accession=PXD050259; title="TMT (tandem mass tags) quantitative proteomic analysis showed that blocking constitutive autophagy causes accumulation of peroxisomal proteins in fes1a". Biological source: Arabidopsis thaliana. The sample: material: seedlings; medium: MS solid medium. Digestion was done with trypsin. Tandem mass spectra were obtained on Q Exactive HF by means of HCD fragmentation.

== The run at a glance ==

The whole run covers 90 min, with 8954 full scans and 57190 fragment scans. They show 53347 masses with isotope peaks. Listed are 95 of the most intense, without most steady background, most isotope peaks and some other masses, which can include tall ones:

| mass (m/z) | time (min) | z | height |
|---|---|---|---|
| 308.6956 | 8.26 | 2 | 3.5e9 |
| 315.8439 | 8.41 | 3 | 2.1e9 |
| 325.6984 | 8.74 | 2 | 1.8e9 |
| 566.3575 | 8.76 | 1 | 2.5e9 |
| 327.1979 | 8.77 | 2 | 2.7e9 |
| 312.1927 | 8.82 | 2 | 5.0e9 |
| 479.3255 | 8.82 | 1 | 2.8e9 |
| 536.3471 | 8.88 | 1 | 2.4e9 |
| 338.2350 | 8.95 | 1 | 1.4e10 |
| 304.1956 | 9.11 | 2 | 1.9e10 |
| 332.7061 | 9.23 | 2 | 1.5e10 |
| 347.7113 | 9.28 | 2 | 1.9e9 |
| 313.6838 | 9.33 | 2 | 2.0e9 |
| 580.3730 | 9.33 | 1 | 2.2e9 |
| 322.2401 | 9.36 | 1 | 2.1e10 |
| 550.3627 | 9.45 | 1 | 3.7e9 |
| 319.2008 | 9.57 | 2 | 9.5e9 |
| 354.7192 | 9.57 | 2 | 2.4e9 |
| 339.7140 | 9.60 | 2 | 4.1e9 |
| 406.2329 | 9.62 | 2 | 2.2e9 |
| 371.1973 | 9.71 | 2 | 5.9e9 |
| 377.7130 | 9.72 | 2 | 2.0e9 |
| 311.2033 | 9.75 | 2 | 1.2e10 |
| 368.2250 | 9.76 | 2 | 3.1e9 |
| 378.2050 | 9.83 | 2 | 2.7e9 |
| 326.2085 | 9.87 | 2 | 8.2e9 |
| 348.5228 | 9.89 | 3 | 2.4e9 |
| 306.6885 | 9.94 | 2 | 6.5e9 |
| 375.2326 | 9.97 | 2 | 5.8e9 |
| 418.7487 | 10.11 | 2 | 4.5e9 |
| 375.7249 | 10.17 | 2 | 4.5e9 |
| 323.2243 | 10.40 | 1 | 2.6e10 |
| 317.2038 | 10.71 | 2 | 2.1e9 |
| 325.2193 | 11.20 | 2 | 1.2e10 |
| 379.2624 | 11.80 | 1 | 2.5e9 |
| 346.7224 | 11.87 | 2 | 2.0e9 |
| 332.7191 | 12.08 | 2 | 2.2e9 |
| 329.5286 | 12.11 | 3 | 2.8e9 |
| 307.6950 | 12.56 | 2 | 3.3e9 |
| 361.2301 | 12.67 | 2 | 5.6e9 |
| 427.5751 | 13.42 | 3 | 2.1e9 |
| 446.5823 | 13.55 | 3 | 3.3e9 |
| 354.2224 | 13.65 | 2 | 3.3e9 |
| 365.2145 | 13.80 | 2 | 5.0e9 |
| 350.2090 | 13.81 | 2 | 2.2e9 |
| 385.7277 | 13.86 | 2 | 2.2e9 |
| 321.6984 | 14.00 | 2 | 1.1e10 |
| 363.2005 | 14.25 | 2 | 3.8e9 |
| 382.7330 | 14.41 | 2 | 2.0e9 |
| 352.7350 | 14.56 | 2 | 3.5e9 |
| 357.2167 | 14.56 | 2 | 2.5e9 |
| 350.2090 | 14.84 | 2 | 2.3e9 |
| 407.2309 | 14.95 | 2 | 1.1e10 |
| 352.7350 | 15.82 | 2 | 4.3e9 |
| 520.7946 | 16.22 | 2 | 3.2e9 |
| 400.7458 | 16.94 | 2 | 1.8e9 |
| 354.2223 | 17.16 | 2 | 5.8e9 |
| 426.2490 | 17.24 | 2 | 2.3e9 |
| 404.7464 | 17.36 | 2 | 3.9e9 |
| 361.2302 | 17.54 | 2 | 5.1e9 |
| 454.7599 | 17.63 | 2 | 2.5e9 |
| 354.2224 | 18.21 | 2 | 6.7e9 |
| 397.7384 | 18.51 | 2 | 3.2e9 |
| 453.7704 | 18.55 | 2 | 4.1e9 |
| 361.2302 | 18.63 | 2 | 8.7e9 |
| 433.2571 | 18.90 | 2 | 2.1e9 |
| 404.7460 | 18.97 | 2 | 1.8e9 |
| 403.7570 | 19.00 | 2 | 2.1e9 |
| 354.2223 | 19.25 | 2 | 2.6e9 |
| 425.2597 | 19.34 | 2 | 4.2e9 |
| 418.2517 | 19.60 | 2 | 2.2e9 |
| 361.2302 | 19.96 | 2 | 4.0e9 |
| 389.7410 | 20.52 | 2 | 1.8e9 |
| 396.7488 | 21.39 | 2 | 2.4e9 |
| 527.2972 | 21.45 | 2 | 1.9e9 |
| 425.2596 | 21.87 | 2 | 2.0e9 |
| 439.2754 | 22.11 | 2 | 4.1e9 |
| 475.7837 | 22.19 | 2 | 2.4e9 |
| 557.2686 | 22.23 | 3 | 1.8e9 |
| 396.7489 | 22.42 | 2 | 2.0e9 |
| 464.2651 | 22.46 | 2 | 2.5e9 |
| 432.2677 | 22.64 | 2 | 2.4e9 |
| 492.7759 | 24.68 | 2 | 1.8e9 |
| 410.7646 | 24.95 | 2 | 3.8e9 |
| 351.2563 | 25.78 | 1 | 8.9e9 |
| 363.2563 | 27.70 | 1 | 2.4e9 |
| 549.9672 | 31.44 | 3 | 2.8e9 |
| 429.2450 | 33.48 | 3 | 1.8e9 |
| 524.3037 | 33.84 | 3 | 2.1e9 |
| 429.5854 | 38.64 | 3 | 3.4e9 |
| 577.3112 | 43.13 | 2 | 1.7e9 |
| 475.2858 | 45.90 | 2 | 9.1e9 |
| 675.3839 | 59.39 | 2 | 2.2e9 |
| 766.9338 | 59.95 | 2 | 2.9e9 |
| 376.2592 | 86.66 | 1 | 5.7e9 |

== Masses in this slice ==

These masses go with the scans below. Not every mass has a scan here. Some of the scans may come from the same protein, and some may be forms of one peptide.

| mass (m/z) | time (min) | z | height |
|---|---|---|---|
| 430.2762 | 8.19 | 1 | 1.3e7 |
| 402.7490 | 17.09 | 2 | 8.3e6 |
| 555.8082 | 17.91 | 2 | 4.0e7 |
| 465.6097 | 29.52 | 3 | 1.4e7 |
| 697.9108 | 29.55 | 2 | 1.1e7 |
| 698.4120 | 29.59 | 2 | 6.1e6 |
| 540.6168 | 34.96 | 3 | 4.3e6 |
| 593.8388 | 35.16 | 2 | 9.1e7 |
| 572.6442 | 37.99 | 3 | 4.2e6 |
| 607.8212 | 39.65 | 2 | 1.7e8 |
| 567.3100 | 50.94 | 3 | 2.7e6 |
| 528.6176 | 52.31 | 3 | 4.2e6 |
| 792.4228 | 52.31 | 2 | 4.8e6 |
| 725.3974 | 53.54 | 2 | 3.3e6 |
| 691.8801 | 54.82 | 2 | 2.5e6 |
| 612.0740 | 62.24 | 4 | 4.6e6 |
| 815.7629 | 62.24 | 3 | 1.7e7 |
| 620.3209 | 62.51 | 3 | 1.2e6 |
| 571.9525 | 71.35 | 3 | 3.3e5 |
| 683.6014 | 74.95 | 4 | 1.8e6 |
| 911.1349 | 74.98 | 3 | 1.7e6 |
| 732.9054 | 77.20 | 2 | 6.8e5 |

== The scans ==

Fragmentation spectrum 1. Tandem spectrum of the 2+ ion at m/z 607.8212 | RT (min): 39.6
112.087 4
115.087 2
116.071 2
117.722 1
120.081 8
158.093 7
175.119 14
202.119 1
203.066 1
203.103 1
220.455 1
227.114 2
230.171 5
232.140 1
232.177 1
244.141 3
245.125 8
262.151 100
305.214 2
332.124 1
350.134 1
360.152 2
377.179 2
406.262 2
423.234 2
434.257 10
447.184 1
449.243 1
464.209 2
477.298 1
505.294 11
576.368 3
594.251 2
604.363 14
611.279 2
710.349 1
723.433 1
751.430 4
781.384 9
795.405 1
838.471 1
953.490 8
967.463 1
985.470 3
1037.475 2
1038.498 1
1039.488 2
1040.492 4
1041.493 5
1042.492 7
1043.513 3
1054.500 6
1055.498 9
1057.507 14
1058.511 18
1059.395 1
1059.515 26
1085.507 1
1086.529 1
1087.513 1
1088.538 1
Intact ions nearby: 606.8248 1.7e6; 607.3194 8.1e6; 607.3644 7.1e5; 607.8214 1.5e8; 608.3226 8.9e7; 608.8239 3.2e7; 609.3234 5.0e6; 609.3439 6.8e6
ID: [+304.2071]-EAVFSDSR, probability 99%
Source protein: Acetyl-coenzyme A carboxylase carboxyl transferase subunit alpha, chloroplastic (CAC3, Q9LD43)
Matched peaks:
112.087 4 immonium R-17
115.087 2 none
116.071 2 none
117.722 1 none
120.081 8 immonium F
158.093 7 y1-17
175.119 14 y1
202.119 1 none
203.066 1 SD internal
203.103 1 none
220.455 1 none
227.114 2 none
230.171 5 none
232.140 1 none
232.177 1 none
244.141 3 y2-18
245.125 8 y2-17
262.151 100 y2
305.214 2 intact tag
332.124 1 FSD-18 internal
350.134 1 FSD internal
360.152 2 y3-17
377.179 2 y3
406.262 2 a1
423.234 2 none
434.257 10 b1
447.184 1 y4-17
449.243 1 none
464.209 2 y4
477.298 1 a2
505.294 11 b2
576.368 3 a3
594.251 2 y5-17
604.363 14 b3
611.279 2 y5
710.349 1 y6
723.433 1 a4
751.430 4 b4
781.384 9 y7
795.405 1 none
838.471 1 b5
953.490 8 b6
967.463 1 none
985.470 3 none
1037.475 2 none
1038.498 1 none
1039.488 2 none
1040.492 4 none
1041.493 5 none
1042.492 7 none
1043.513 3 none
1054.500 6 none
1055.498 9 none
1057.507 14 none
1058.511 18 none
1059.395 1 none
1059.515 26 none
1085.507 1 none
1086.529 1 none
1087.513 1 none
1088.538 1 none

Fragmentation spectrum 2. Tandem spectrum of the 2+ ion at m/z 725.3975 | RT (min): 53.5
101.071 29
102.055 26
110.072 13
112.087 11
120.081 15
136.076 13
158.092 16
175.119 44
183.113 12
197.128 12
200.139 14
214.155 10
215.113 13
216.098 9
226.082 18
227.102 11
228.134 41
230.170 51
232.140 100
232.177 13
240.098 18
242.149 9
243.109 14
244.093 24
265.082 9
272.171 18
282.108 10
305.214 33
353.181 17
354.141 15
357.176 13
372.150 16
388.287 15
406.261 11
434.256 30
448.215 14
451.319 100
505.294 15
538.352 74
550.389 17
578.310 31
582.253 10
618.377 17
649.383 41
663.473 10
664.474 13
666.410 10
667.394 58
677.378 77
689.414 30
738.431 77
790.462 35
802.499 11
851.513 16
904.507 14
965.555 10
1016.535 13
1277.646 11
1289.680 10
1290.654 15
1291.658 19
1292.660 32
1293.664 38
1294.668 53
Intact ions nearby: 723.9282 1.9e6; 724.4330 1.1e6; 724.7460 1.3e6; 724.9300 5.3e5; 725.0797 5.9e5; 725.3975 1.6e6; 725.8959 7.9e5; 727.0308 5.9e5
ID: [+304.2071]-EALAIAETDGR, probability 99%
Source protein: TatD related DNase (At3g52390, A0A654FF54)
Matched peaks:
101.071 29 none
102.055 26 immonium E
110.072 13 none
112.087 11 immonium R-17
120.081 15 none
136.076 13 none
158.092 16 y1-17
175.119 44 y1
183.113 12 none
197.128 12 none
200.139 14 none
214.155 10 none
215.113 13 y2-17
216.098 9 none
226.082 18 none
227.102 11 none
228.134 41 none
230.170 51 none
232.140 100 y2
232.177 13 none
240.098 18 none
242.149 9 none
243.109 14 none
244.093 24 none
265.082 9 none
272.171 18 none
282.108 10 none
305.214 33 intact tag
353.181 17 none
354.141 15 none
357.176 13 none
372.150 16 none
388.287 15 none
406.261 11 a1
434.256 30 b1
448.215 14 y4
451.319 100 none
505.294 15 b2
538.352 74 none
550.389 17 none
578.310 31 none
582.253 10 none
618.377 17 b3
649.383 41 none
663.473 10 none
664.474 13 none
666.410 10 none
667.394 58 none
677.378 77 none
689.414 30 b4
738.431 77 none
790.462 35 none
802.499 11 b5
851.513 16 none
904.507 14 none
965.555 10 none
1016.535 13 y10
1277.646 11 none
1289.680 10 none
1290.654 15 none
1291.658 19 none
1292.660 32 none
1293.664 38 none
1294.668 53 none

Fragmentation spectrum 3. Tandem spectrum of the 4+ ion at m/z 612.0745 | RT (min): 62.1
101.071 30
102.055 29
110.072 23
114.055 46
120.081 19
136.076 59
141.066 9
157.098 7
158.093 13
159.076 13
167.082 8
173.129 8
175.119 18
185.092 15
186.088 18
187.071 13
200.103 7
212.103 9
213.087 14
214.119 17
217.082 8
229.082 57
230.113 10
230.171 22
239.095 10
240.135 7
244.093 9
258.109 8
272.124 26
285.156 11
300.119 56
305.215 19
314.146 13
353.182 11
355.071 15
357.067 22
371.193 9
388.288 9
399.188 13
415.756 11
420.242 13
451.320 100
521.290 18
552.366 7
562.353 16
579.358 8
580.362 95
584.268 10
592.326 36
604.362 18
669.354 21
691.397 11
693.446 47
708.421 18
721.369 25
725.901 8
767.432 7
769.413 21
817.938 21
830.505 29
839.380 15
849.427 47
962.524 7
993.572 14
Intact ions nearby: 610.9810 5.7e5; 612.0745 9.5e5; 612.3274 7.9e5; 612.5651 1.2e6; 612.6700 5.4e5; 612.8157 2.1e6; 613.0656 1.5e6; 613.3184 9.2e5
ID: [+304.2071]-DTAEQIYAANENLQEK[+304.2071], probability 99%
Source protein: Acetyl-coenzyme A carboxylase carboxyl transferase subunit alpha, chloroplastic (CAC3, Q9LD43)
Matched peaks:
101.071 30 immonium Q
102.055 29 immonium E
110.072 23 none
114.055 46 none
120.081 19 none
136.076 59 immonium Y
141.066 9 none
157.098 7 none
158.093 13 none
159.076 13 none
167.082 8 none
173.129 8 none
175.119 18 none
185.092 15 none
186.088 18 none
187.071 13 none
200.103 7 none
212.103 9 none
213.087 14 none
214.119 17 none
217.082 8 none
229.082 57 none
230.113 10 none
230.171 22 none
239.095 10 none
240.135 7 none
244.093 9 none
258.109 8 none
272.124 26 none
285.156 11 none
300.119 56 none
305.215 19 intact tag
314.146 13 none
353.182 11 EQI-18 internal
355.071 15 none
357.067 22 none
371.193 9 EQI internal
388.288 9 none
399.188 13 none
415.756 11 none
420.242 13 b1
451.320 100 y1
521.290 18 b2
552.366 7 none
562.353 16 y2-18
579.358 8 none
580.362 95 y2
584.268 10 none
592.326 36 b3
604.362 18 none
669.354 21 none
691.397 11 y3-17
693.446 47 none
708.421 18 y3
721.369 25 b4
725.901 8 none
767.432 7 none
769.413 21 none
817.938 21 none
830.505 29 none
839.380 15 none
849.427 47 b5
962.524 7 none
993.572 14 none

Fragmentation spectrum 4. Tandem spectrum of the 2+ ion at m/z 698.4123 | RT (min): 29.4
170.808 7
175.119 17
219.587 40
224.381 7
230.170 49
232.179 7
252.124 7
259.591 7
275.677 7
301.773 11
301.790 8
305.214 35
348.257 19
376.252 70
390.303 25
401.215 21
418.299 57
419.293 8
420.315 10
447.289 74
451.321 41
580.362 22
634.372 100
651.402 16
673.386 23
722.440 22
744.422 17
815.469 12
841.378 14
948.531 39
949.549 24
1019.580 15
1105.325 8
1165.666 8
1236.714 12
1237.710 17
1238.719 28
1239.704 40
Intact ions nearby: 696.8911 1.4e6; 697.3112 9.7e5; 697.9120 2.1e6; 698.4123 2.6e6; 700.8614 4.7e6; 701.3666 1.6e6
ID: [+304.2071]-AAPEAAEK[+304.2071] as its M+1 isotope, probability 99%
Source protein: Acetyl-coenzyme A carboxylase carboxyl transferase subunit alpha, chloroplastic (CAC3, Q9LD43)
Matched peaks:
170.808 7 none
175.119 17 none
219.587 40 none
224.381 7 none
230.170 49 none
232.179 7 none
252.124 7 none
259.591 7 none
275.677 7 none
301.773 11 none
301.790 8 none
305.214 35 intact tag
348.257 19 a1
376.252 70 b1
390.303 25 none
401.215 21 none
418.299 57 none
419.293 8 a2
420.315 10 none
447.289 74 b2
451.321 41 y1
580.362 22 y2
634.372 100 y3-17
651.402 16 y3
673.386 23 b4
722.440 22 y4
744.422 17 b5
815.469 12 none
841.378 14 none
948.531 39 y6
949.549 24 none
1019.580 15 y7
1105.325 8 none
1165.666 8 none
1236.714 12 none
1237.710 17 none
1238.719 28 none
1239.704 40 none

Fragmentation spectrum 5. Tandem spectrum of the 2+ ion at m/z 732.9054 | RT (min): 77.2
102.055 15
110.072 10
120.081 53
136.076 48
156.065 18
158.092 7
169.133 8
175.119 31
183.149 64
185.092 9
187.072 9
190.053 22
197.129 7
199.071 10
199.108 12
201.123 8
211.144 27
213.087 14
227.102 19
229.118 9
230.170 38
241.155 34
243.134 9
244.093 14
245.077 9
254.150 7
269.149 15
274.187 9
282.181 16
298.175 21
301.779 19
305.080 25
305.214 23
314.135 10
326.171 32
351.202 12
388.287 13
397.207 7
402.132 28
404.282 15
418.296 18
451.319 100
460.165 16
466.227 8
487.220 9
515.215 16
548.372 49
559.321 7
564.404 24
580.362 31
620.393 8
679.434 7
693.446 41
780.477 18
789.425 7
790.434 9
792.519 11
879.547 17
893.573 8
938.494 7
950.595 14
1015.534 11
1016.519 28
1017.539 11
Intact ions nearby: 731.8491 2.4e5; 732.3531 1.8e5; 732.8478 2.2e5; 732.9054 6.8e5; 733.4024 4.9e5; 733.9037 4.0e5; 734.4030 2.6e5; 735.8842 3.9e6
ID: [+42.0106]-M[+15.9949]DPIASVLEK[+304.2071], probability 90%
Source protein: Uncharacterized protein (At1g11320, A0A654E8W4)
Matched peaks:
102.055 15 immonium E
110.072 10 none
120.081 53 none
136.076 48 none
156.065 18 none
158.092 7 none
169.133 8 none
175.119 31 none
183.149 64 none
185.092 9 none
187.072 9 none
190.053 22 b1
197.129 7 none
199.071 10 none
199.108 12 none
201.123 8 none
211.144 27 none
213.087 14 none
227.102 19 none
229.118 9 none
230.170 38 none
241.155 34 none
243.134 9 none
244.093 14 none
245.077 9 none
254.150 7 none
269.149 15 none
274.187 9 none
282.181 16 PIA internal
298.175 21 none
301.779 19 none
305.080 25 b2
305.214 23 intact tag
314.135 10 none
326.171 32 DPI internal
351.202 12 none
388.287 13 none
397.207 7 DPIA internal
402.132 28 b3
404.282 15 none
418.296 18 none
451.319 100 y1
460.165 16 none
466.227 8 none
487.220 9 a4
515.215 16 b4
548.372 49 none
559.321 7 none
564.404 24 none
580.362 31 y2
620.393 8 none
679.434 7 none
693.446 41 y3
780.477 18 none
789.425 7 none
790.434 9 none
792.519 11 y4
879.547 17 y5
893.573 8 none
938.494 7 none
950.595 14 none
1015.534 11 none
1016.519 28 none
1017.539 11 none

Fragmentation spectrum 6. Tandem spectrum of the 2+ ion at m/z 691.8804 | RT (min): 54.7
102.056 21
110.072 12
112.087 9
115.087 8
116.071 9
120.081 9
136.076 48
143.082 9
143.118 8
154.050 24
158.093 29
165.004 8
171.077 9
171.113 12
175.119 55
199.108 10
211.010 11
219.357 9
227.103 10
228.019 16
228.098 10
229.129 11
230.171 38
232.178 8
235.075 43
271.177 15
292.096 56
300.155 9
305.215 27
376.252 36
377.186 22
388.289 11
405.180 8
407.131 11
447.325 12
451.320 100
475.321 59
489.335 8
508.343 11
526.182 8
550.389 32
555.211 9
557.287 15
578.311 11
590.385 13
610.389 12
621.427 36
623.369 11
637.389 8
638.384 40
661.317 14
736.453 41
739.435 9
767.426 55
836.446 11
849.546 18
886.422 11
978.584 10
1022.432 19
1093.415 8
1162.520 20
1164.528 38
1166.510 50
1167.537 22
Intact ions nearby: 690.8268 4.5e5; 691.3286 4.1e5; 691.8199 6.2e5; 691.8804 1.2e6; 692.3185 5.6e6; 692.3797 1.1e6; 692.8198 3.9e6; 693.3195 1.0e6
ID: SM[+15.9949]GLELDAVK[+304.2071], probability 99%
Source protein: Acetyl-coenzyme A carboxylase carboxyl transferase subunit alpha, chloroplastic (CAC3, Q9LD43)
Matched peaks:
102.056 21 immonium E
110.072 12 none
112.087 9 none
115.087 8 none
116.071 9 none
120.081 9 none
136.076 48 none
143.082 9 none
143.118 8 none
154.050 24 none
158.093 29 none
165.004 8 none
171.077 9 b2-64
171.113 12 none
175.119 55 none
199.108 10 none
211.010 11 none
219.357 9 none
227.103 10 none
228.019 16 none
228.098 10 b3-64
229.129 11 none
230.171 38 none
232.178 8 none
235.075 43 b2
271.177 15 none
292.096 56 b3
300.155 9 GLE internal
305.215 27 intact tag
376.252 36 none
377.186 22 a4
388.289 11 none
405.180 8 b4
407.131 11 none
447.325 12 none
451.320 100 y1
475.321 59 none
489.335 8 none
508.343 11 none
526.182 8 none
550.389 32 y2
555.211 9 none
557.287 15 none
578.311 11 none
590.385 13 none
610.389 12 none
621.427 36 y3
623.369 11 none
637.389 8 none
638.384 40 none
661.317 14 none
736.453 41 y4
739.435 9 none
767.426 55 none
836.446 11 none
849.546 18 y5
886.422 11 none
978.584 10 y6
1022.432 19 none
1093.415 8 none
1162.520 20 none
1164.528 38 none
1166.510 50 none
1167.537 22 none

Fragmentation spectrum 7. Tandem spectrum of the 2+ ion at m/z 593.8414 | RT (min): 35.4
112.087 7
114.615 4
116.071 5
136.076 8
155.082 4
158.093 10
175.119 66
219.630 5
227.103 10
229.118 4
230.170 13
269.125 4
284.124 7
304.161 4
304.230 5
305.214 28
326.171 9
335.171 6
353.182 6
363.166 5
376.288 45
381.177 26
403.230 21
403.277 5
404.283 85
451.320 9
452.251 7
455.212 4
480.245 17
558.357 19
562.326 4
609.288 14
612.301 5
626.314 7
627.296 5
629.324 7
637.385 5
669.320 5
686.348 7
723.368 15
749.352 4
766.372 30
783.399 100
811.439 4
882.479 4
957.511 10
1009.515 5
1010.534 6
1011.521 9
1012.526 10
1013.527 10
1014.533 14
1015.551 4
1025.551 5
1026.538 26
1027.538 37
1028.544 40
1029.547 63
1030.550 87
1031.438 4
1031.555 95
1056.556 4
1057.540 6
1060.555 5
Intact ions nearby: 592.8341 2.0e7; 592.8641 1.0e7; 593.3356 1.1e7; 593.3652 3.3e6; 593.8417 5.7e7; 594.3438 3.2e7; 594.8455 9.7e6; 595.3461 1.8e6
ID: [+304.2071]-VPGPEVER, probability 98%
Source protein: Nitrilase 3 (NIT3, P46010) (or a close relative)
Matched peaks:
112.087 7 immonium R-17
114.615 4 none
116.071 5 none
136.076 8 none
155.082 4 none
158.093 10 y1-17
175.119 66 y1
219.630 5 none
227.103 10 none
229.118 4 none
230.170 13 none
269.125 4 none
284.124 7 GPE internal
304.161 4 y2
304.230 5 none
305.214 28 intact tag
326.171 9 PEV internal
335.171 6 none
353.182 6 none
363.166 5 none
376.288 45 a1
381.177 26 PGPE internal
403.230 21 y3
403.277 5 none
404.283 85 b1
451.320 9 none
452.251 7 none
455.212 4 PEVE internal
480.245 17 PGPEV internal
558.357 19 b3
562.326 4 none
609.288 14 PGPEVE internal
612.301 5 y5-17
626.314 7 none
627.296 5 none
629.324 7 y5
637.385 5 none
669.320 5 y6-17
686.348 7 y6
723.368 15 none
749.352 4 none
766.372 30 y7-17
783.399 100 y7
811.439 4 none
882.479 4 none
957.511 10 none
1009.515 5 none
1010.534 6 none
1011.521 9 none
1012.526 10 none
1013.527 10 none
1014.533 14 none
1015.551 4 none
1025.551 5 none
1026.538 26 none
1027.538 37 none
1028.544 40 none
1029.547 63 none
1030.550 87 none
1031.438 4 none
1031.555 95 none
1056.556 4 none
1057.540 6 none
1060.555 5 none

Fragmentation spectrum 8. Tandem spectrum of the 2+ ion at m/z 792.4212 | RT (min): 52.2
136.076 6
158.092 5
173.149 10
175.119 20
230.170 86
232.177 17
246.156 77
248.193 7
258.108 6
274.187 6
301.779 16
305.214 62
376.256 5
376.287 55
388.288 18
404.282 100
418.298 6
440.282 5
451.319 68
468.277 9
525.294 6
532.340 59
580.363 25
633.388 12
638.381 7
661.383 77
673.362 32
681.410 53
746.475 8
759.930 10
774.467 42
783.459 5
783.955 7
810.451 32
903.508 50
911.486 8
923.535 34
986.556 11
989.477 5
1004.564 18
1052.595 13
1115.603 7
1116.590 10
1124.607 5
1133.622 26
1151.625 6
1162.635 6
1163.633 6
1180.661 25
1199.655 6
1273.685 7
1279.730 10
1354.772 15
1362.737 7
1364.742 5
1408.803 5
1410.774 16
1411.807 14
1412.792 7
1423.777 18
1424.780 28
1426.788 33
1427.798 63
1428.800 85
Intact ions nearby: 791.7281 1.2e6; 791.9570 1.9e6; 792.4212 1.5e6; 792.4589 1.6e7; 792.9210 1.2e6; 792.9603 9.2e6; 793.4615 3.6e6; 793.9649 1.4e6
ID: [+304.2071]-YGLASDNVVDAR, probability 90%
Source protein: Berberine bridge enzyme-like 22 (FAD-OXR, Q9SUC6)
Matched peaks:
136.076 6 immonium Y
158.092 5 y1-17
173.149 10 none
175.119 20 y1
230.170 86 none
232.177 17 none
246.156 77 y2
248.193 7 none
258.108 6 none
274.187 6 none
301.779 16 none
305.214 62 intact tag
376.256 5 none
376.287 55 none
388.288 18 none
404.282 100 none
418.298 6 none
440.282 5 a1
451.319 68 none
468.277 9 b1
525.294 6 b2
532.340 59 none
580.363 25 none
633.388 12 none
638.381 7 b3
661.383 77 none
673.362 32 y6
681.410 53 none
746.475 8 none
759.930 10 none
774.467 42 none
783.459 5 none
783.955 7 none
810.451 32 none
903.508 50 none
911.486 8 b6
923.535 34 none
986.556 11 none
989.477 5 none
1004.564 18 none
1052.595 13 none
1115.603 7 none
1116.590 10 none
1124.607 5 none
1133.622 26 none
1151.625 6 none
1162.635 6 none
1163.633 6 none
1180.661 25 none
1199.655 6 none
1273.685 7 none
1279.730 10 none
1354.772 15 none
1362.737 7 none
1364.742 5 none
1408.803 5 none
1410.774 16 none
1411.807 14 none
1412.792 7 none
1423.777 18 none
1424.780 28 none
1426.788 33 none
1427.798 63 none
1428.800 85 none
Likely interfering peptide: [+304.2071]-VQELETEK[+304.2071]/2 at m/z 792.46, with y1 451.32, b2 532.34, y2 580.36, b3 661.38, y3 681.41, b4 774.47, y4 810.45, b5 903.51, y5 923.54, b6 1004.56

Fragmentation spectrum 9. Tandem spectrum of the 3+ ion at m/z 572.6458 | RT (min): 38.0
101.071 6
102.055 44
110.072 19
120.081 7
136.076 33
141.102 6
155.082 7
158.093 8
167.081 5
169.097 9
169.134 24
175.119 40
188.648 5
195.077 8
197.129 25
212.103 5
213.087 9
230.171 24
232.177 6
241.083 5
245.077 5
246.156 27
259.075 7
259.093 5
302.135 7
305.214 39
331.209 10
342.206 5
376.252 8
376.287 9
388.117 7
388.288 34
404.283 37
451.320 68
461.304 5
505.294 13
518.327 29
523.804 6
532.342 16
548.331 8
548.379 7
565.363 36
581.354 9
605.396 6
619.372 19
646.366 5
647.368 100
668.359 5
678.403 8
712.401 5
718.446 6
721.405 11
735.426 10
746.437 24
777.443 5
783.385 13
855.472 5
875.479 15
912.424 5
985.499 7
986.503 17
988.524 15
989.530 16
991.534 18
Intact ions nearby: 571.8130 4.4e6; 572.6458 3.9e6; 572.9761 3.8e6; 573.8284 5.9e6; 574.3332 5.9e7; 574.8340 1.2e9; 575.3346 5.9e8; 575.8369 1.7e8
ID: [+304.2071]-VNEVEEM[+15.9949]NK[+304.2071], probability 90%
Source protein: Berberine bridge enzyme-like 22 (FAD-OXR, Q9SUC6)
Matched peaks:
101.071 6 none
102.055 44 immonium E
110.072 19 none
120.081 7 none
136.076 33 none
141.102 6 none
155.082 7 none
158.093 8 none
167.081 5 none
169.097 9 none
169.134 24 none
175.119 40 none
188.648 5 none
195.077 8 none
197.129 25 none
212.103 5 none
213.087 9 none
230.171 24 none
232.177 6 none
241.083 5 none
245.077 5 none
246.156 27 none
259.075 7 none
259.093 5 none
302.135 7 none
305.214 39 intact tag
331.209 10 none
342.206 5 none
376.252 8 none
376.287 9 a1
388.117 7 none
388.288 34 none
404.283 37 b1
451.320 68 y1
461.304 5 none
505.294 13 none
518.327 29 b2
523.804 6 none
532.342 16 none
548.331 8 y2-17
548.379 7 none
565.363 36 y2
581.354 9 none
605.396 6 none
619.372 19 a3
646.366 5 none
647.368 100 b3
668.359 5 none
678.403 8 none
712.401 5 y3
718.446 6 a4
721.405 11 none
735.426 10 none
746.437 24 b4
777.443 5 y4-64
783.385 13 none
855.472 5 none
875.479 15 b5
912.424 5 none
985.499 7 none
986.503 17 b6-18
988.524 15 none
989.530 16 none
991.534 18 none
Likely interfering peptide: [+304.2071]-AEYDEAGPGIVHR/3 at m/z 573.30, with y1 175.12, b2 505.29, y5 581.35, b3 668.36, y6 678.40, y7 735.43, b4 783.39, b5 912.42

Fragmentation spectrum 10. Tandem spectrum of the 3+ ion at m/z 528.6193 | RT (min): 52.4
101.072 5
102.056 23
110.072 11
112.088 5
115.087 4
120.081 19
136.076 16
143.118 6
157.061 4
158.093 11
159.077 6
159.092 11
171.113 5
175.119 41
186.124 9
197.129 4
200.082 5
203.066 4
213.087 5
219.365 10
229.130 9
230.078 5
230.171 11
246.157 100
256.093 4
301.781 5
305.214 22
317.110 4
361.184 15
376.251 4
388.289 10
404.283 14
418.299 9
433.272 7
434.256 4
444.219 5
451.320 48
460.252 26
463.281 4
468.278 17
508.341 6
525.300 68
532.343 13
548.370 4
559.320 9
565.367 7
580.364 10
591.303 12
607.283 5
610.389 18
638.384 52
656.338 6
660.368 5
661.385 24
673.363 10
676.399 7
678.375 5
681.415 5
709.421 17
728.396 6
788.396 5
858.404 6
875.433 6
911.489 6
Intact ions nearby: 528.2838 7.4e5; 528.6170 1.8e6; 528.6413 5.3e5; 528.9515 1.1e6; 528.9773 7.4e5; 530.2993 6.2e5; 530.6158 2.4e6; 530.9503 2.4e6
Same neutral mass as scan 8, at another charge and at about the same time. Recurring here: that scan's b1, b2, b3, b6, y1, y2 and y6.
ID: [+304.2071]-YGLASDNVVDAR, probability 99%
Source protein: Berberine bridge enzyme-like 22 (FAD-OXR, Q9SUC6)
Matched peaks:
101.072 5 none
102.056 23 none
110.072 11 none
112.088 5 immonium R-17
115.087 4 none
120.081 19 none
136.076 16 immonium Y
143.118 6 GL-28 internal
157.061 4 none
158.093 11 y1-17
159.077 6 AS internal
159.092 11 none
171.113 5 GL internal
175.119 41 y1
186.124 9 none
197.129 4 none
200.082 5 none
203.066 4 SD internal
213.087 5 none
219.365 10 none
229.130 9 y2-17
230.078 5 DN internal
230.171 11 none
246.157 100 y2
256.093 4 none
301.781 5 none
305.214 22 intact tag
317.110 4 SDN internal
361.184 15 y3
376.251 4 none
388.289 10 none
404.283 14 none
418.299 9 none
433.272 7 none
434.256 4 none
444.219 5 none
451.320 48 none
460.252 26 y4
463.281 4 none
468.278 17 b1
508.341 6 none
525.300 68 b2
532.343 13 none
548.370 4 none
559.320 9 y5
565.367 7 none
580.364 10 none
591.303 12 none
607.283 5 none
610.389 18 a3
638.384 52 b3
656.338 6 y6-17
660.368 5 none
661.385 24 none
673.363 10 y6
676.399 7 none
678.375 5 none
681.415 5 none
709.421 17 b4
728.396 6 none
788.396 5 y7
858.404 6 y8-17
875.433 6 none
911.489 6 b6

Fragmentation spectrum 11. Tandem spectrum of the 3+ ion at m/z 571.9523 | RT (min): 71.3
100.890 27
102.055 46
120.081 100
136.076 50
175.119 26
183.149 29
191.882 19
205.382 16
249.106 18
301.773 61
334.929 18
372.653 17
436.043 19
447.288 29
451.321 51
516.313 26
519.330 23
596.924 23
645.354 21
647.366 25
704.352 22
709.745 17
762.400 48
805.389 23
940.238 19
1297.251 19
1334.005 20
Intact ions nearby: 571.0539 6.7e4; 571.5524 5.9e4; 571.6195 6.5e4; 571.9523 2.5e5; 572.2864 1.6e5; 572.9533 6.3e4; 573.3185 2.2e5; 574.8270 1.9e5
ID: [+304.2071]-AAAEDFC[+57.0215]EIVER, probability 99%
Source protein: TatD related DNase (At3g52390, A0A654FF54)
Matched peaks:
100.890 27 none
102.055 46 immonium E
120.081 100 immonium F
136.076 50 none
175.119 26 y1
183.149 29 none
191.882 19 none
205.382 16 none
249.106 18 none
301.773 61 none
334.929 18 none
372.653 17 none
436.043 19 none
447.288 29 b2
451.321 51 none
516.313 26 y4
519.330 23 none
596.924 23 none
645.354 21 y5
647.366 25 b4
704.352 22 none
709.745 17 none
762.400 48 b5
805.389 23 y6
940.238 19 none
1297.251 19 none
1334.005 20 none

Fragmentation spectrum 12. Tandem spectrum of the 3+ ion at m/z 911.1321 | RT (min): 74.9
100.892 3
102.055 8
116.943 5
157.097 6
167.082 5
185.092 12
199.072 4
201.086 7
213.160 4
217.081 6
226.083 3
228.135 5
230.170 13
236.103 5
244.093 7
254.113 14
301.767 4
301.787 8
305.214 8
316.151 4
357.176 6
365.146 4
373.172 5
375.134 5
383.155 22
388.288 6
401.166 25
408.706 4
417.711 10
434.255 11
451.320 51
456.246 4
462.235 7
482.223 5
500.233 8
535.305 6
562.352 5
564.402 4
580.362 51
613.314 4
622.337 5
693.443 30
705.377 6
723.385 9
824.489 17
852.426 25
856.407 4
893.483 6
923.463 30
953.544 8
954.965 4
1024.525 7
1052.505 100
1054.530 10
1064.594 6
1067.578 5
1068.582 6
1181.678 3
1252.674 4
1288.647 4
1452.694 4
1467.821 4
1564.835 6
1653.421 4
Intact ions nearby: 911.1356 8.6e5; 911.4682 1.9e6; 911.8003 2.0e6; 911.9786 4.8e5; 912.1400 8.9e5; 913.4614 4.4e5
ID: [+304.2071]-ETSTEAEPSSEVLNEMIEK[+304.2071], probability 99%
Source protein: Acetyl-coenzyme A carboxylase carboxyl transferase subunit alpha, chloroplastic (CAC3, Q9LD43)
Matched peaks:
100.892 3 none
102.055 8 immonium E
116.943 5 none
157.097 6 PS-28 internal
167.082 5 PS-18 internal
185.092 12 PS internal
199.072 4 SE-18 internal
201.086 7 EA internal
213.160 4 VL internal
217.081 6 SE internal
226.083 3 NE-18 internal
228.135 5 LN internal
230.170 13 none
236.103 5 none
244.093 7 NE internal
254.113 14 none
301.767 4 none
301.787 8 none
305.214 8 intact tag
316.151 4 SEV internal
357.176 6 LNE internal
365.146 4 none
373.172 5 none
375.134 5 NEM internal
383.155 22 none
388.288 6 none
401.166 25 EPSS internal
408.706 4 none
417.711 10 none
434.255 11 b1
451.320 51 y1
456.246 4 EVLN internal
462.235 7 none
482.223 5 none
500.233 8 PSSEV internal
535.305 6 b2
562.352 5 y2-18
564.402 4 none
580.362 51 y2
613.314 4 none
622.337 5 b3
693.443 30 y3
705.377 6 b4-18
723.385 9 b4
824.489 17 y4
852.426 25 b5
856.407 4 none
893.483 6 none
923.463 30 b6
953.544 8 none
954.965 4 none
1024.525 7 none
1052.505 100 b7
1054.530 10 none
1064.594 6 none
1067.578 5 y6
1068.582 6 y6 13C
1181.678 3 none
1252.674 4 none
1288.647 4 none
1452.694 4 none
1467.821 4 none
1564.835 6 y11-18
1653.421 4 none

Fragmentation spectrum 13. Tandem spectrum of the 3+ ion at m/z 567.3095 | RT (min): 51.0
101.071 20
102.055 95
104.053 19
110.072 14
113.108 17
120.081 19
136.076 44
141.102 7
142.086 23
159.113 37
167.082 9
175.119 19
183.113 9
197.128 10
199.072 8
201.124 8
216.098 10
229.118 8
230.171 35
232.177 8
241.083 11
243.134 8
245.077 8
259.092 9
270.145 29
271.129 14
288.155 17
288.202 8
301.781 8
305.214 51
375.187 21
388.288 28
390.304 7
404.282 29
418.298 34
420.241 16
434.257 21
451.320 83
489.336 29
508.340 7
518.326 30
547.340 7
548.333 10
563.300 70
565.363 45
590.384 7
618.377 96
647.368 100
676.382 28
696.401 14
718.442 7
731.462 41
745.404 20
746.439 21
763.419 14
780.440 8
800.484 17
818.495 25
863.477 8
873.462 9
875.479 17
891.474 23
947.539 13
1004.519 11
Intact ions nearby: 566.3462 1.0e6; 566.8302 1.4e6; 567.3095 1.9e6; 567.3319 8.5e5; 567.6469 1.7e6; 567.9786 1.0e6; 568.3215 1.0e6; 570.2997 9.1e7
Against scan 9, this peptide measures about 16.01 Da lighter. Recurring here: that scan's b1, b2, b3, b4, b5, y1 and y2. Moved by the same mass: that scan's y3 to 696.40.
ID: [+304.2071]-VNEVEEMNK[+304.2071], probability 99%
Source protein: Berberine bridge enzyme-like 22 (FAD-OXR, Q9SUC6)
Matched peaks:
101.071 20 none
102.055 95 immonium E
104.053 19 immonium M
110.072 14 none
113.108 17 none
120.081 19 none
136.076 44 none
141.102 7 none
142.086 23 none
159.113 37 none
167.082 9 none
175.119 19 none
183.113 9 none
197.128 10 none
199.072 8 none
201.124 8 none
216.098 10 none
229.118 8 none
230.171 35 none
232.177 8 none
241.083 11 none
243.134 8 none
245.077 8 none
259.092 9 none
270.145 29 none
271.129 14 none
288.155 17 none
288.202 8 none
301.781 8 none
305.214 51 intact tag
375.187 21 none
388.288 28 none
390.304 7 none
404.282 29 b1
418.298 34 none
420.241 16 none
434.257 21 none
451.320 83 y1
489.336 29 none
508.340 7 none
518.326 30 b2
547.340 7 none
548.333 10 y2-17
563.300 70 none
565.363 45 y2
590.384 7 none
618.377 96 none
647.368 100 b3
676.382 28 none
696.401 14 y3
718.442 7 a4
731.462 41 none
745.404 20 none
746.439 21 b4
763.419 14 none
780.440 8 none
800.484 17 none
818.495 25 none
863.477 8 none
873.462 9 none
875.479 17 b5
891.474 23 none
947.539 13 none
1004.519 11 b6

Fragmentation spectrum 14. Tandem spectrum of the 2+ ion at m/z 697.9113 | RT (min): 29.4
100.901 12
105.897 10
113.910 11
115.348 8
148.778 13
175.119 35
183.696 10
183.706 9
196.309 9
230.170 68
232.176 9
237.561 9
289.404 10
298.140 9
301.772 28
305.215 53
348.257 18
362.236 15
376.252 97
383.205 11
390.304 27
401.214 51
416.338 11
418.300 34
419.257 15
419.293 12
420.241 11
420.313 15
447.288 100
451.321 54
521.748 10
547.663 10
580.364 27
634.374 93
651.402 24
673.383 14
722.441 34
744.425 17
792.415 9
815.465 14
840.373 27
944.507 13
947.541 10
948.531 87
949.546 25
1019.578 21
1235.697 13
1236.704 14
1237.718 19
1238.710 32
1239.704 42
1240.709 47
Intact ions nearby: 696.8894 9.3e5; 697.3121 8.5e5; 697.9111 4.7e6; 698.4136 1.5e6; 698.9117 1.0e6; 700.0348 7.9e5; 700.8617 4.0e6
ID: [+304.2071]-AAPEAAEK[+304.2071], probability 99%
Source protein: Acetyl-coenzyme A carboxylase carboxyl transferase subunit alpha, chloroplastic (CAC3, Q9LD43)
Matched peaks:
100.901 12 none
105.897 10 none
113.910 11 none
115.348 8 none
148.778 13 none
175.119 35 none
183.696 10 none
183.706 9 none
196.309 9 none
230.170 68 none
232.176 9 none
237.561 9 none
289.404 10 none
298.140 9 APE internal
301.772 28 none
305.215 53 intact tag
348.257 18 a1
362.236 15 none
376.252 97 b1
383.205 11 none
390.304 27 none
401.214 51 none
416.338 11 none
418.300 34 none
419.257 15 none
419.293 12 a2
420.241 11 none
420.313 15 none
447.288 100 b2
451.321 54 y1
521.748 10 none
547.663 10 none
580.364 27 y2
634.374 93 y3-17
651.402 24 y3
673.383 14 b4
722.441 34 y4
744.425 17 b5
792.415 9 none
815.465 14 b6
840.373 27 none
944.507 13 b7
947.541 10 none
948.531 87 y6
949.546 25 none
1019.578 21 y7
1235.697 13 none
1236.704 14 none
1237.718 19 none
1238.710 32 none
1239.704 42 none
1240.709 47 none

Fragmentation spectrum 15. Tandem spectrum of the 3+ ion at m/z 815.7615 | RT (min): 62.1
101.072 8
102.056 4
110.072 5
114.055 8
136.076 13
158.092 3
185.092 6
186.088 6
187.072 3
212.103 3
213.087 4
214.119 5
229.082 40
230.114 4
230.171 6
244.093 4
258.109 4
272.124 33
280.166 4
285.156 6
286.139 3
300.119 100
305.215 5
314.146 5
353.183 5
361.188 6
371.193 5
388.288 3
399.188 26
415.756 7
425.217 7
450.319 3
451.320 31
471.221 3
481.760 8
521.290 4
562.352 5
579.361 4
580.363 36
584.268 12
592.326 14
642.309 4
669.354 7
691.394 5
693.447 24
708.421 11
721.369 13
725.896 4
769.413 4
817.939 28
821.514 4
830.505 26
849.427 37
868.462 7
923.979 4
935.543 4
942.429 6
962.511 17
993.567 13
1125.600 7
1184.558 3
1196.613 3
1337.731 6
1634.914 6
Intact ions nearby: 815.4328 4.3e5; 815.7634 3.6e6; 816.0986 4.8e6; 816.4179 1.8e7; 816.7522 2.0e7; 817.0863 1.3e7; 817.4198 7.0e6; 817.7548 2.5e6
The same neutral mass as scan 3, in a different charge state and at about the same time. Recurring here: scan 3's b2, b3, b4, b5, y1, y2 and y3.
ID: [+304.2071]-DTAEQIYAANENLQEK[+304.2071], probability 99%
Source protein: Acetyl-coenzyme A carboxylase carboxyl transferase subunit alpha, chloroplastic (CAC3, Q9LD43)
Matched peaks:
101.072 8 immonium Q
102.056 4 immonium E
110.072 5 none
114.055 8 none
136.076 13 immonium Y
158.092 3 none
185.092 6 none
186.088 6 none
187.072 3 none
212.103 3 none
213.087 4 none
214.119 5 none
229.082 40 none
230.114 4 none
230.171 6 none
244.093 4 none
258.109 4 none
272.124 33 none
280.166 4 none
285.156 6 none
286.139 3 none
300.119 100 none
305.215 5 intact tag
314.146 5 none
353.183 5 EQI-18 internal
361.188 6 none
371.193 5 EQI internal
388.288 3 none
399.188 26 none
415.756 7 none
425.217 7 none
450.319 3 none
451.320 31 y1
471.221 3 NENL internal
481.760 8 none
521.290 4 b2
562.352 5 y2-18
579.361 4 none
580.363 36 y2
584.268 12 none
592.326 14 b3
642.309 4 none
669.354 7 none
691.394 5 y3-17
693.447 24 none
708.421 11 y3
721.369 13 b4
725.896 4 none
769.413 4 none
817.939 28 none
821.514 4 y4
830.505 26 none
849.427 37 b5
868.462 7 none
923.979 4 none
935.543 4 y5
942.429 6 none
962.511 17 b6
993.567 13 none
1125.600 7 none
1184.558 3 none
1196.613 3 b8
1337.731 6 none
1634.914 6 none

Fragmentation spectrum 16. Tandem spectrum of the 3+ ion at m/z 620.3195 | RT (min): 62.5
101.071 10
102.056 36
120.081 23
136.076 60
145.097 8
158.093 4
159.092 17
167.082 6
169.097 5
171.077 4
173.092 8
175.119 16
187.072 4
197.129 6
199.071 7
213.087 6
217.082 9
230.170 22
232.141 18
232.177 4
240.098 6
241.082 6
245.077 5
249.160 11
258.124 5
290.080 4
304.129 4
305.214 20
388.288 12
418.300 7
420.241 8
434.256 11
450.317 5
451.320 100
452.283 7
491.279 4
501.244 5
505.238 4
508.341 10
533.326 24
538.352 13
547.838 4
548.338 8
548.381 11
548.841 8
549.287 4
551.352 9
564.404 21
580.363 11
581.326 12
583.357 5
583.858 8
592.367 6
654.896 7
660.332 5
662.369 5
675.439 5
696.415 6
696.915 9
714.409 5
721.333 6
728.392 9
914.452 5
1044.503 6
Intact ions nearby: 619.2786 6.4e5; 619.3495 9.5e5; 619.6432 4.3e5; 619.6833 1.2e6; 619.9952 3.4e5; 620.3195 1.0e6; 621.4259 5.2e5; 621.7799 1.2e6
ID: [+304.2071]-FVYTPSEAAEEGVR, probability 40%
Source protein: Cytidine deaminase 6 (CDA6, Q9SU86), if the peptide is right
Matched peaks:
101.071 10 none
102.056 36 immonium E
120.081 23 immonium F
136.076 60 immonium Y
145.097 8 none
158.093 4 y1-17
159.092 17 none
167.082 6 none
169.097 5 none
171.077 4 none
173.092 8 none
175.119 16 y1
187.072 4 none
197.129 6 none
199.071 7 none
213.087 6 none
217.082 9 none
230.170 22 none
232.141 18 none
232.177 4 none
240.098 6 none
241.082 6 none
245.077 5 none
249.160 11 none
258.124 5 none
290.080 4 none
304.129 4 none
305.214 20 intact tag
388.288 12 none
418.300 7 none
420.241 8 none
434.256 11 none
450.317 5 none
451.320 100 none
452.283 7 b1
491.279 4 none
501.244 5 none
505.238 4 none
508.341 10 none
533.326 24 none
538.352 13 none
547.838 4 none
548.338 8 none
548.381 11 none
548.841 8 none
549.287 4 none
551.352 9 b2
564.404 21 none
580.363 11 none
581.326 12 none
583.357 5 none
583.858 8 none
592.367 6 none
654.896 7 none
660.332 5 y6
662.369 5 none
675.439 5 none
696.415 6 none
696.915 9 none
714.409 5 b3
721.333 6 none
728.392 9 none
914.452 5 none
1044.503 6 y10

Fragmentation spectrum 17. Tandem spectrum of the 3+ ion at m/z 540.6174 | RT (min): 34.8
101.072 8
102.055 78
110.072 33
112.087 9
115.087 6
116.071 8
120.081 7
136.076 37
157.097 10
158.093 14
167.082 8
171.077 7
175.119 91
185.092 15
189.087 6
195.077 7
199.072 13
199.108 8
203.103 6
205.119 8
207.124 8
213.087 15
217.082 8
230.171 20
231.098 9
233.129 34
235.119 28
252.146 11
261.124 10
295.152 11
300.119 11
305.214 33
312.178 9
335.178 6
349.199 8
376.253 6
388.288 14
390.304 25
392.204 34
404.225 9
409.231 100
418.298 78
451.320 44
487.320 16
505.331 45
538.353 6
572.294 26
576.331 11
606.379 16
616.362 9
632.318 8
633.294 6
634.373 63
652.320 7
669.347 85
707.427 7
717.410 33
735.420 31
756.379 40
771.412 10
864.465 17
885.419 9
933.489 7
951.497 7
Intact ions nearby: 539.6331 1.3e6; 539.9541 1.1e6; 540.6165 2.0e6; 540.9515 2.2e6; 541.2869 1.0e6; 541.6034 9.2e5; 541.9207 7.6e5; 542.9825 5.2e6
ID: [+304.2071]-ISETESPYPHR, probability 99%
Source protein: Berberine bridge enzyme-like 22 (FAD-OXR, Q9SUC6)
Matched peaks:
101.072 8 none
102.055 78 immonium E
110.072 33 immonium H
112.087 9 immonium R-17
115.087 6 none
116.071 8 none
120.081 7 none
136.076 37 immonium Y
157.097 10 SP-28 internal
158.093 14 y1-17
167.082 8 SP-18 internal
171.077 7 none
175.119 91 y1
185.092 15 SP internal
189.087 6 SE-28 internal
195.077 7 none
199.072 13 SE-18 internal
199.108 8 none
203.103 6 ET-28 internal
205.119 8 y3^2+
207.124 8 PH-28 internal
213.087 15 ET-18 internal
217.082 8 SE internal
230.171 20 none
231.098 9 ET internal
233.129 34 PY-28 internal
235.119 28 PH internal
252.146 11 none
261.124 10 PY internal
295.152 11 y2-17
300.119 11 none
305.214 33 intact tag
312.178 9 y2
335.178 6 y5^2+
349.199 8 none
376.253 6 none
388.288 14 none
390.304 25 a1
392.204 34 y3-17
404.225 9 none
409.231 100 y3
418.298 78 b1
451.320 44 none
487.320 16 b2-18
505.331 45 b2
538.353 6 none
572.294 26 y4
576.331 11 none
606.379 16 a3
616.362 9 b3-18
632.318 8 none
633.294 6 none
634.373 63 b3
652.320 7 y5-17
669.347 85 y5
707.427 7 a4
717.410 33 b4-18
735.420 31 b4
756.379 40 y6
771.412 10 none
864.465 17 b5
885.419 9 y7
933.489 7 b6-18
951.497 7 b6

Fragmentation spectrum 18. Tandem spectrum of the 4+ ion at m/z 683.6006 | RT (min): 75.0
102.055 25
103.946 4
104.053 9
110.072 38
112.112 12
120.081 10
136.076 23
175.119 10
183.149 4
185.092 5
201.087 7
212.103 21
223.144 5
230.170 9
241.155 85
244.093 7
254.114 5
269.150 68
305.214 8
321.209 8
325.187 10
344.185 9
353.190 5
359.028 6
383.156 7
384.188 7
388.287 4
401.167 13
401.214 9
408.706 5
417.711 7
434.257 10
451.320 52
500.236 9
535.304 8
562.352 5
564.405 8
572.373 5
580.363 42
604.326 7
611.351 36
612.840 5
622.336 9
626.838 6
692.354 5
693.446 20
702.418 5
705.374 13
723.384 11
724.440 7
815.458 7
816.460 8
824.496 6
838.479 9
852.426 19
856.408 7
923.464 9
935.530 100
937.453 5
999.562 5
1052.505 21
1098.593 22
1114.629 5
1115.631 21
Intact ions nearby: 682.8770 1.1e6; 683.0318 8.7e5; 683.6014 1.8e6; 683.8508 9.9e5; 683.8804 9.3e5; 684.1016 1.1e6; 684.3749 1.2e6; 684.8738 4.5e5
The same neutral mass as scan 12, in a different charge state and at about the same time. Recurring here: that scan's b3, b4, b5, b6, b7, y1, y2 and y3.
ID: [+304.2071]-ETSTEAEPSSEVLNEMIEK[+304.2071], probability 99%
Source protein: Acetyl-coenzyme A carboxylase carboxyl transferase subunit alpha, chloroplastic (CAC3, Q9LD43)
Matched peaks:
102.055 25 immonium E
103.946 4 none
104.053 9 immonium M
110.072 38 none
112.112 12 none
120.081 10 none
136.076 23 none
175.119 10 none
183.149 4 none
185.092 5 none
201.087 7 none
212.103 21 none
223.144 5 none
230.170 9 none
241.155 85 none
244.093 7 none
254.114 5 none
269.150 68 none
305.214 8 intact tag
321.209 8 none
325.187 10 none
344.185 9 none
353.190 5 none
359.028 6 none
383.156 7 none
384.188 7 none
388.287 4 none
401.167 13 EPSS internal
401.214 9 none
408.706 5 none
417.711 7 none
434.257 10 b1
451.320 52 y1
500.236 9 PSSEV internal
535.304 8 b2
562.352 5 y2-18
564.405 8 none
572.373 5 none
580.363 42 y2
604.326 7 b3-18
611.351 36 none
612.840 5 none
622.336 9 b3
626.838 6 none
692.354 5 none
693.446 20 y3
702.418 5 none
705.374 13 b4-18
723.384 11 b4
724.440 7 none
815.458 7 none
816.460 8 none
824.496 6 none
838.479 9 none
852.426 19 b5
856.408 7 none
923.464 9 b6
935.530 100 none
937.453 5 none
999.562 5 none
1052.505 21 b7
1098.593 22 none
1114.629 5 none
1115.631 21 none

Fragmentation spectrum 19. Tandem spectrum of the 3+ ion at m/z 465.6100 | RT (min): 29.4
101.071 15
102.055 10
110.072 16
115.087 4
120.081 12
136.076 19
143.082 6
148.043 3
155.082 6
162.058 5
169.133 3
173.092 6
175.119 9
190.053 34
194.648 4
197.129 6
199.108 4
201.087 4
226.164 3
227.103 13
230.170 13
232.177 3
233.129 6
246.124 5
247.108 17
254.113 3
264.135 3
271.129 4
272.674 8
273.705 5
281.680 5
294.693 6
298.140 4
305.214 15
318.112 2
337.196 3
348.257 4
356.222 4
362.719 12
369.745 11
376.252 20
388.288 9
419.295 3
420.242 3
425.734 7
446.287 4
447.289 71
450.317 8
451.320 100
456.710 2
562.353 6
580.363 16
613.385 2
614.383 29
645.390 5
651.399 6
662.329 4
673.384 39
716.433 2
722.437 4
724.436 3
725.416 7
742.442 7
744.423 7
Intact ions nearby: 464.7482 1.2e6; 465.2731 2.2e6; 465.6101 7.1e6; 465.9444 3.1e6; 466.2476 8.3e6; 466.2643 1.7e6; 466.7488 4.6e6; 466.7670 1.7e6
Same neutral mass as scan 14, at another charge and at about the same time. Recurring here: that scan's b1, b2, b4, b5, y1, y2, y3 and y4.
ID: [+304.2071]-AAPEAAEK[+304.2071], probability 99%
Source protein: Acetyl-coenzyme A carboxylase carboxyl transferase subunit alpha, chloroplastic (CAC3, Q9LD43)
Matched peaks:
101.071 15 none
102.055 10 immonium E
110.072 16 none
115.087 4 AA-28 internal
120.081 12 none
136.076 19 none
143.082 6 AA internal
148.043 3 none
155.082 6 none
162.058 5 none
169.133 3 none
173.092 6 EA-28 internal
175.119 9 none
190.053 34 none
194.648 4 none
197.129 6 none
199.108 4 PE-28 internal
201.087 4 EA internal
226.164 3 y1^2+
227.103 13 PE internal
230.170 13 none
232.177 3 none
233.129 6 none
246.124 5 none
247.108 17 none
254.113 3 none
264.135 3 none
271.129 4 none
272.674 8 none
273.705 5 none
281.680 5 y2-18^2+
294.693 6 none
298.140 4 APE internal
305.214 15 intact tag
318.112 2 none
337.196 3 none
348.257 4 a1
356.222 4 none
362.719 12 none
369.745 11 none
376.252 20 b1
388.288 9 none
419.295 3 a2
420.242 3 none
425.734 7 none
446.287 4 none
447.289 71 b2
450.317 8 none
451.320 100 y1
456.710 2 none
562.353 6 y2-18
580.363 16 y2
613.385 2 none
614.383 29 none
645.390 5 a4
651.399 6 y3
662.329 4 none
673.384 39 b4
716.433 2 none
722.437 4 y4
724.436 3 none
725.416 7 none
742.442 7 none
744.423 7 b5

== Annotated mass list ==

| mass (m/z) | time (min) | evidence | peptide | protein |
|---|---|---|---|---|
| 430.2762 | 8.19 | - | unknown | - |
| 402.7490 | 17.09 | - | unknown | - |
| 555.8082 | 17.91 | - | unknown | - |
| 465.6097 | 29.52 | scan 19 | [+304.2071]-AAPEAAEK[+304.2071] | CAC3 |
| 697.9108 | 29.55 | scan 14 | [+304.2071]-AAPEAAEK[+304.2071] | CAC3 |
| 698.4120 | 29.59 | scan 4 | [+304.2071]-AAPEAAEK[+304.2071] as its M+1 isotope | CAC3 |
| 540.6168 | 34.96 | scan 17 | [+304.2071]-ISETESPYPHR | FAD-OXR |
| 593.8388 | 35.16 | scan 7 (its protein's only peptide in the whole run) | [+304.2071]-VPGPEVER | NIT3 (or a close relative) (rests on one peptide) |
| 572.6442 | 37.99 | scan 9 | [+304.2071]-VNEVEEM[+15.9949]NK[+304.2071] | FAD-OXR |
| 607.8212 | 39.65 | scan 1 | [+304.2071]-EAVFSDSR | CAC3 |
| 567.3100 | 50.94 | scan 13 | [+304.2071]-VNEVEEMNK[+304.2071] | FAD-OXR |
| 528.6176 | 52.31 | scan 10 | [+304.2071]-YGLASDNVVDAR | FAD-OXR |
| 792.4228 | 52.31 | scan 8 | [+304.2071]-YGLASDNVVDAR | FAD-OXR |
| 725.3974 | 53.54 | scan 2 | [+304.2071]-EALAIAETDGR | TatD related DNase (A0A654FF54) |
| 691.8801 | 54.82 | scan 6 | SM[+15.9949]GLELDAVK[+304.2071] | CAC3 |
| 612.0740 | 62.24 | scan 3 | [+304.2071]-DTAEQIYAANENLQEK[+304.2071] | CAC3 |
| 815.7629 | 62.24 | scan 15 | [+304.2071]-DTAEQIYAANENLQEK[+304.2071] | CAC3 |
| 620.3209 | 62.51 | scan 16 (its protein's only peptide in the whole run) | [+304.2071]-FVYTPSEAAEEGVR (only a guess) | CDA6, if the peptide is right (rests on one peptide) |
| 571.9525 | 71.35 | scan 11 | [+304.2071]-AAAEDFC[+57.0215]EIVER | TatD related DNase (A0A654FF54) |
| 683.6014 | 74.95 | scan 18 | [+304.2071]-ETSTEAEPSSEVLNEMIEK[+304.2071] | CAC3 |
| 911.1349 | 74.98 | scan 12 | [+304.2071]-ETSTEAEPSSEVLNEMIEK[+304.2071] | CAC3 |
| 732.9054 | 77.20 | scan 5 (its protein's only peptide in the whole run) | [+42.0106]-M[+15.9949]DPIASVLEK[+304.2071] | Uncharacterized protein (A0A654E8W4) (rests on one peptide) |

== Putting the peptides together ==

- Scans 1, 3, 4, 6, 12, 14, 15, 18 and 19: 5 peptides of Acetyl-coenzyme A carboxylase carboxyl transferase subunit alpha, chloroplastic (CAC3, Q9LD43). These scans cover residues 332-339, 426-433, 451-469, 622-631 and 636-651 of its 769 residues.
- Scans 2 and 11: 2 peptides of TatD related DNase (At3g52390, A0A654FF54). These scans cover residues 62-72 and 158-169 of its 323 residues.
- Scans 8, 9, 10, 13 and 17: 3 peptides of Berberine bridge enzyme-like 22 (FAD-OXR, Q9SUC6). These scans cover residues 197-208, 414-424 and 439-447 of its 530 residues.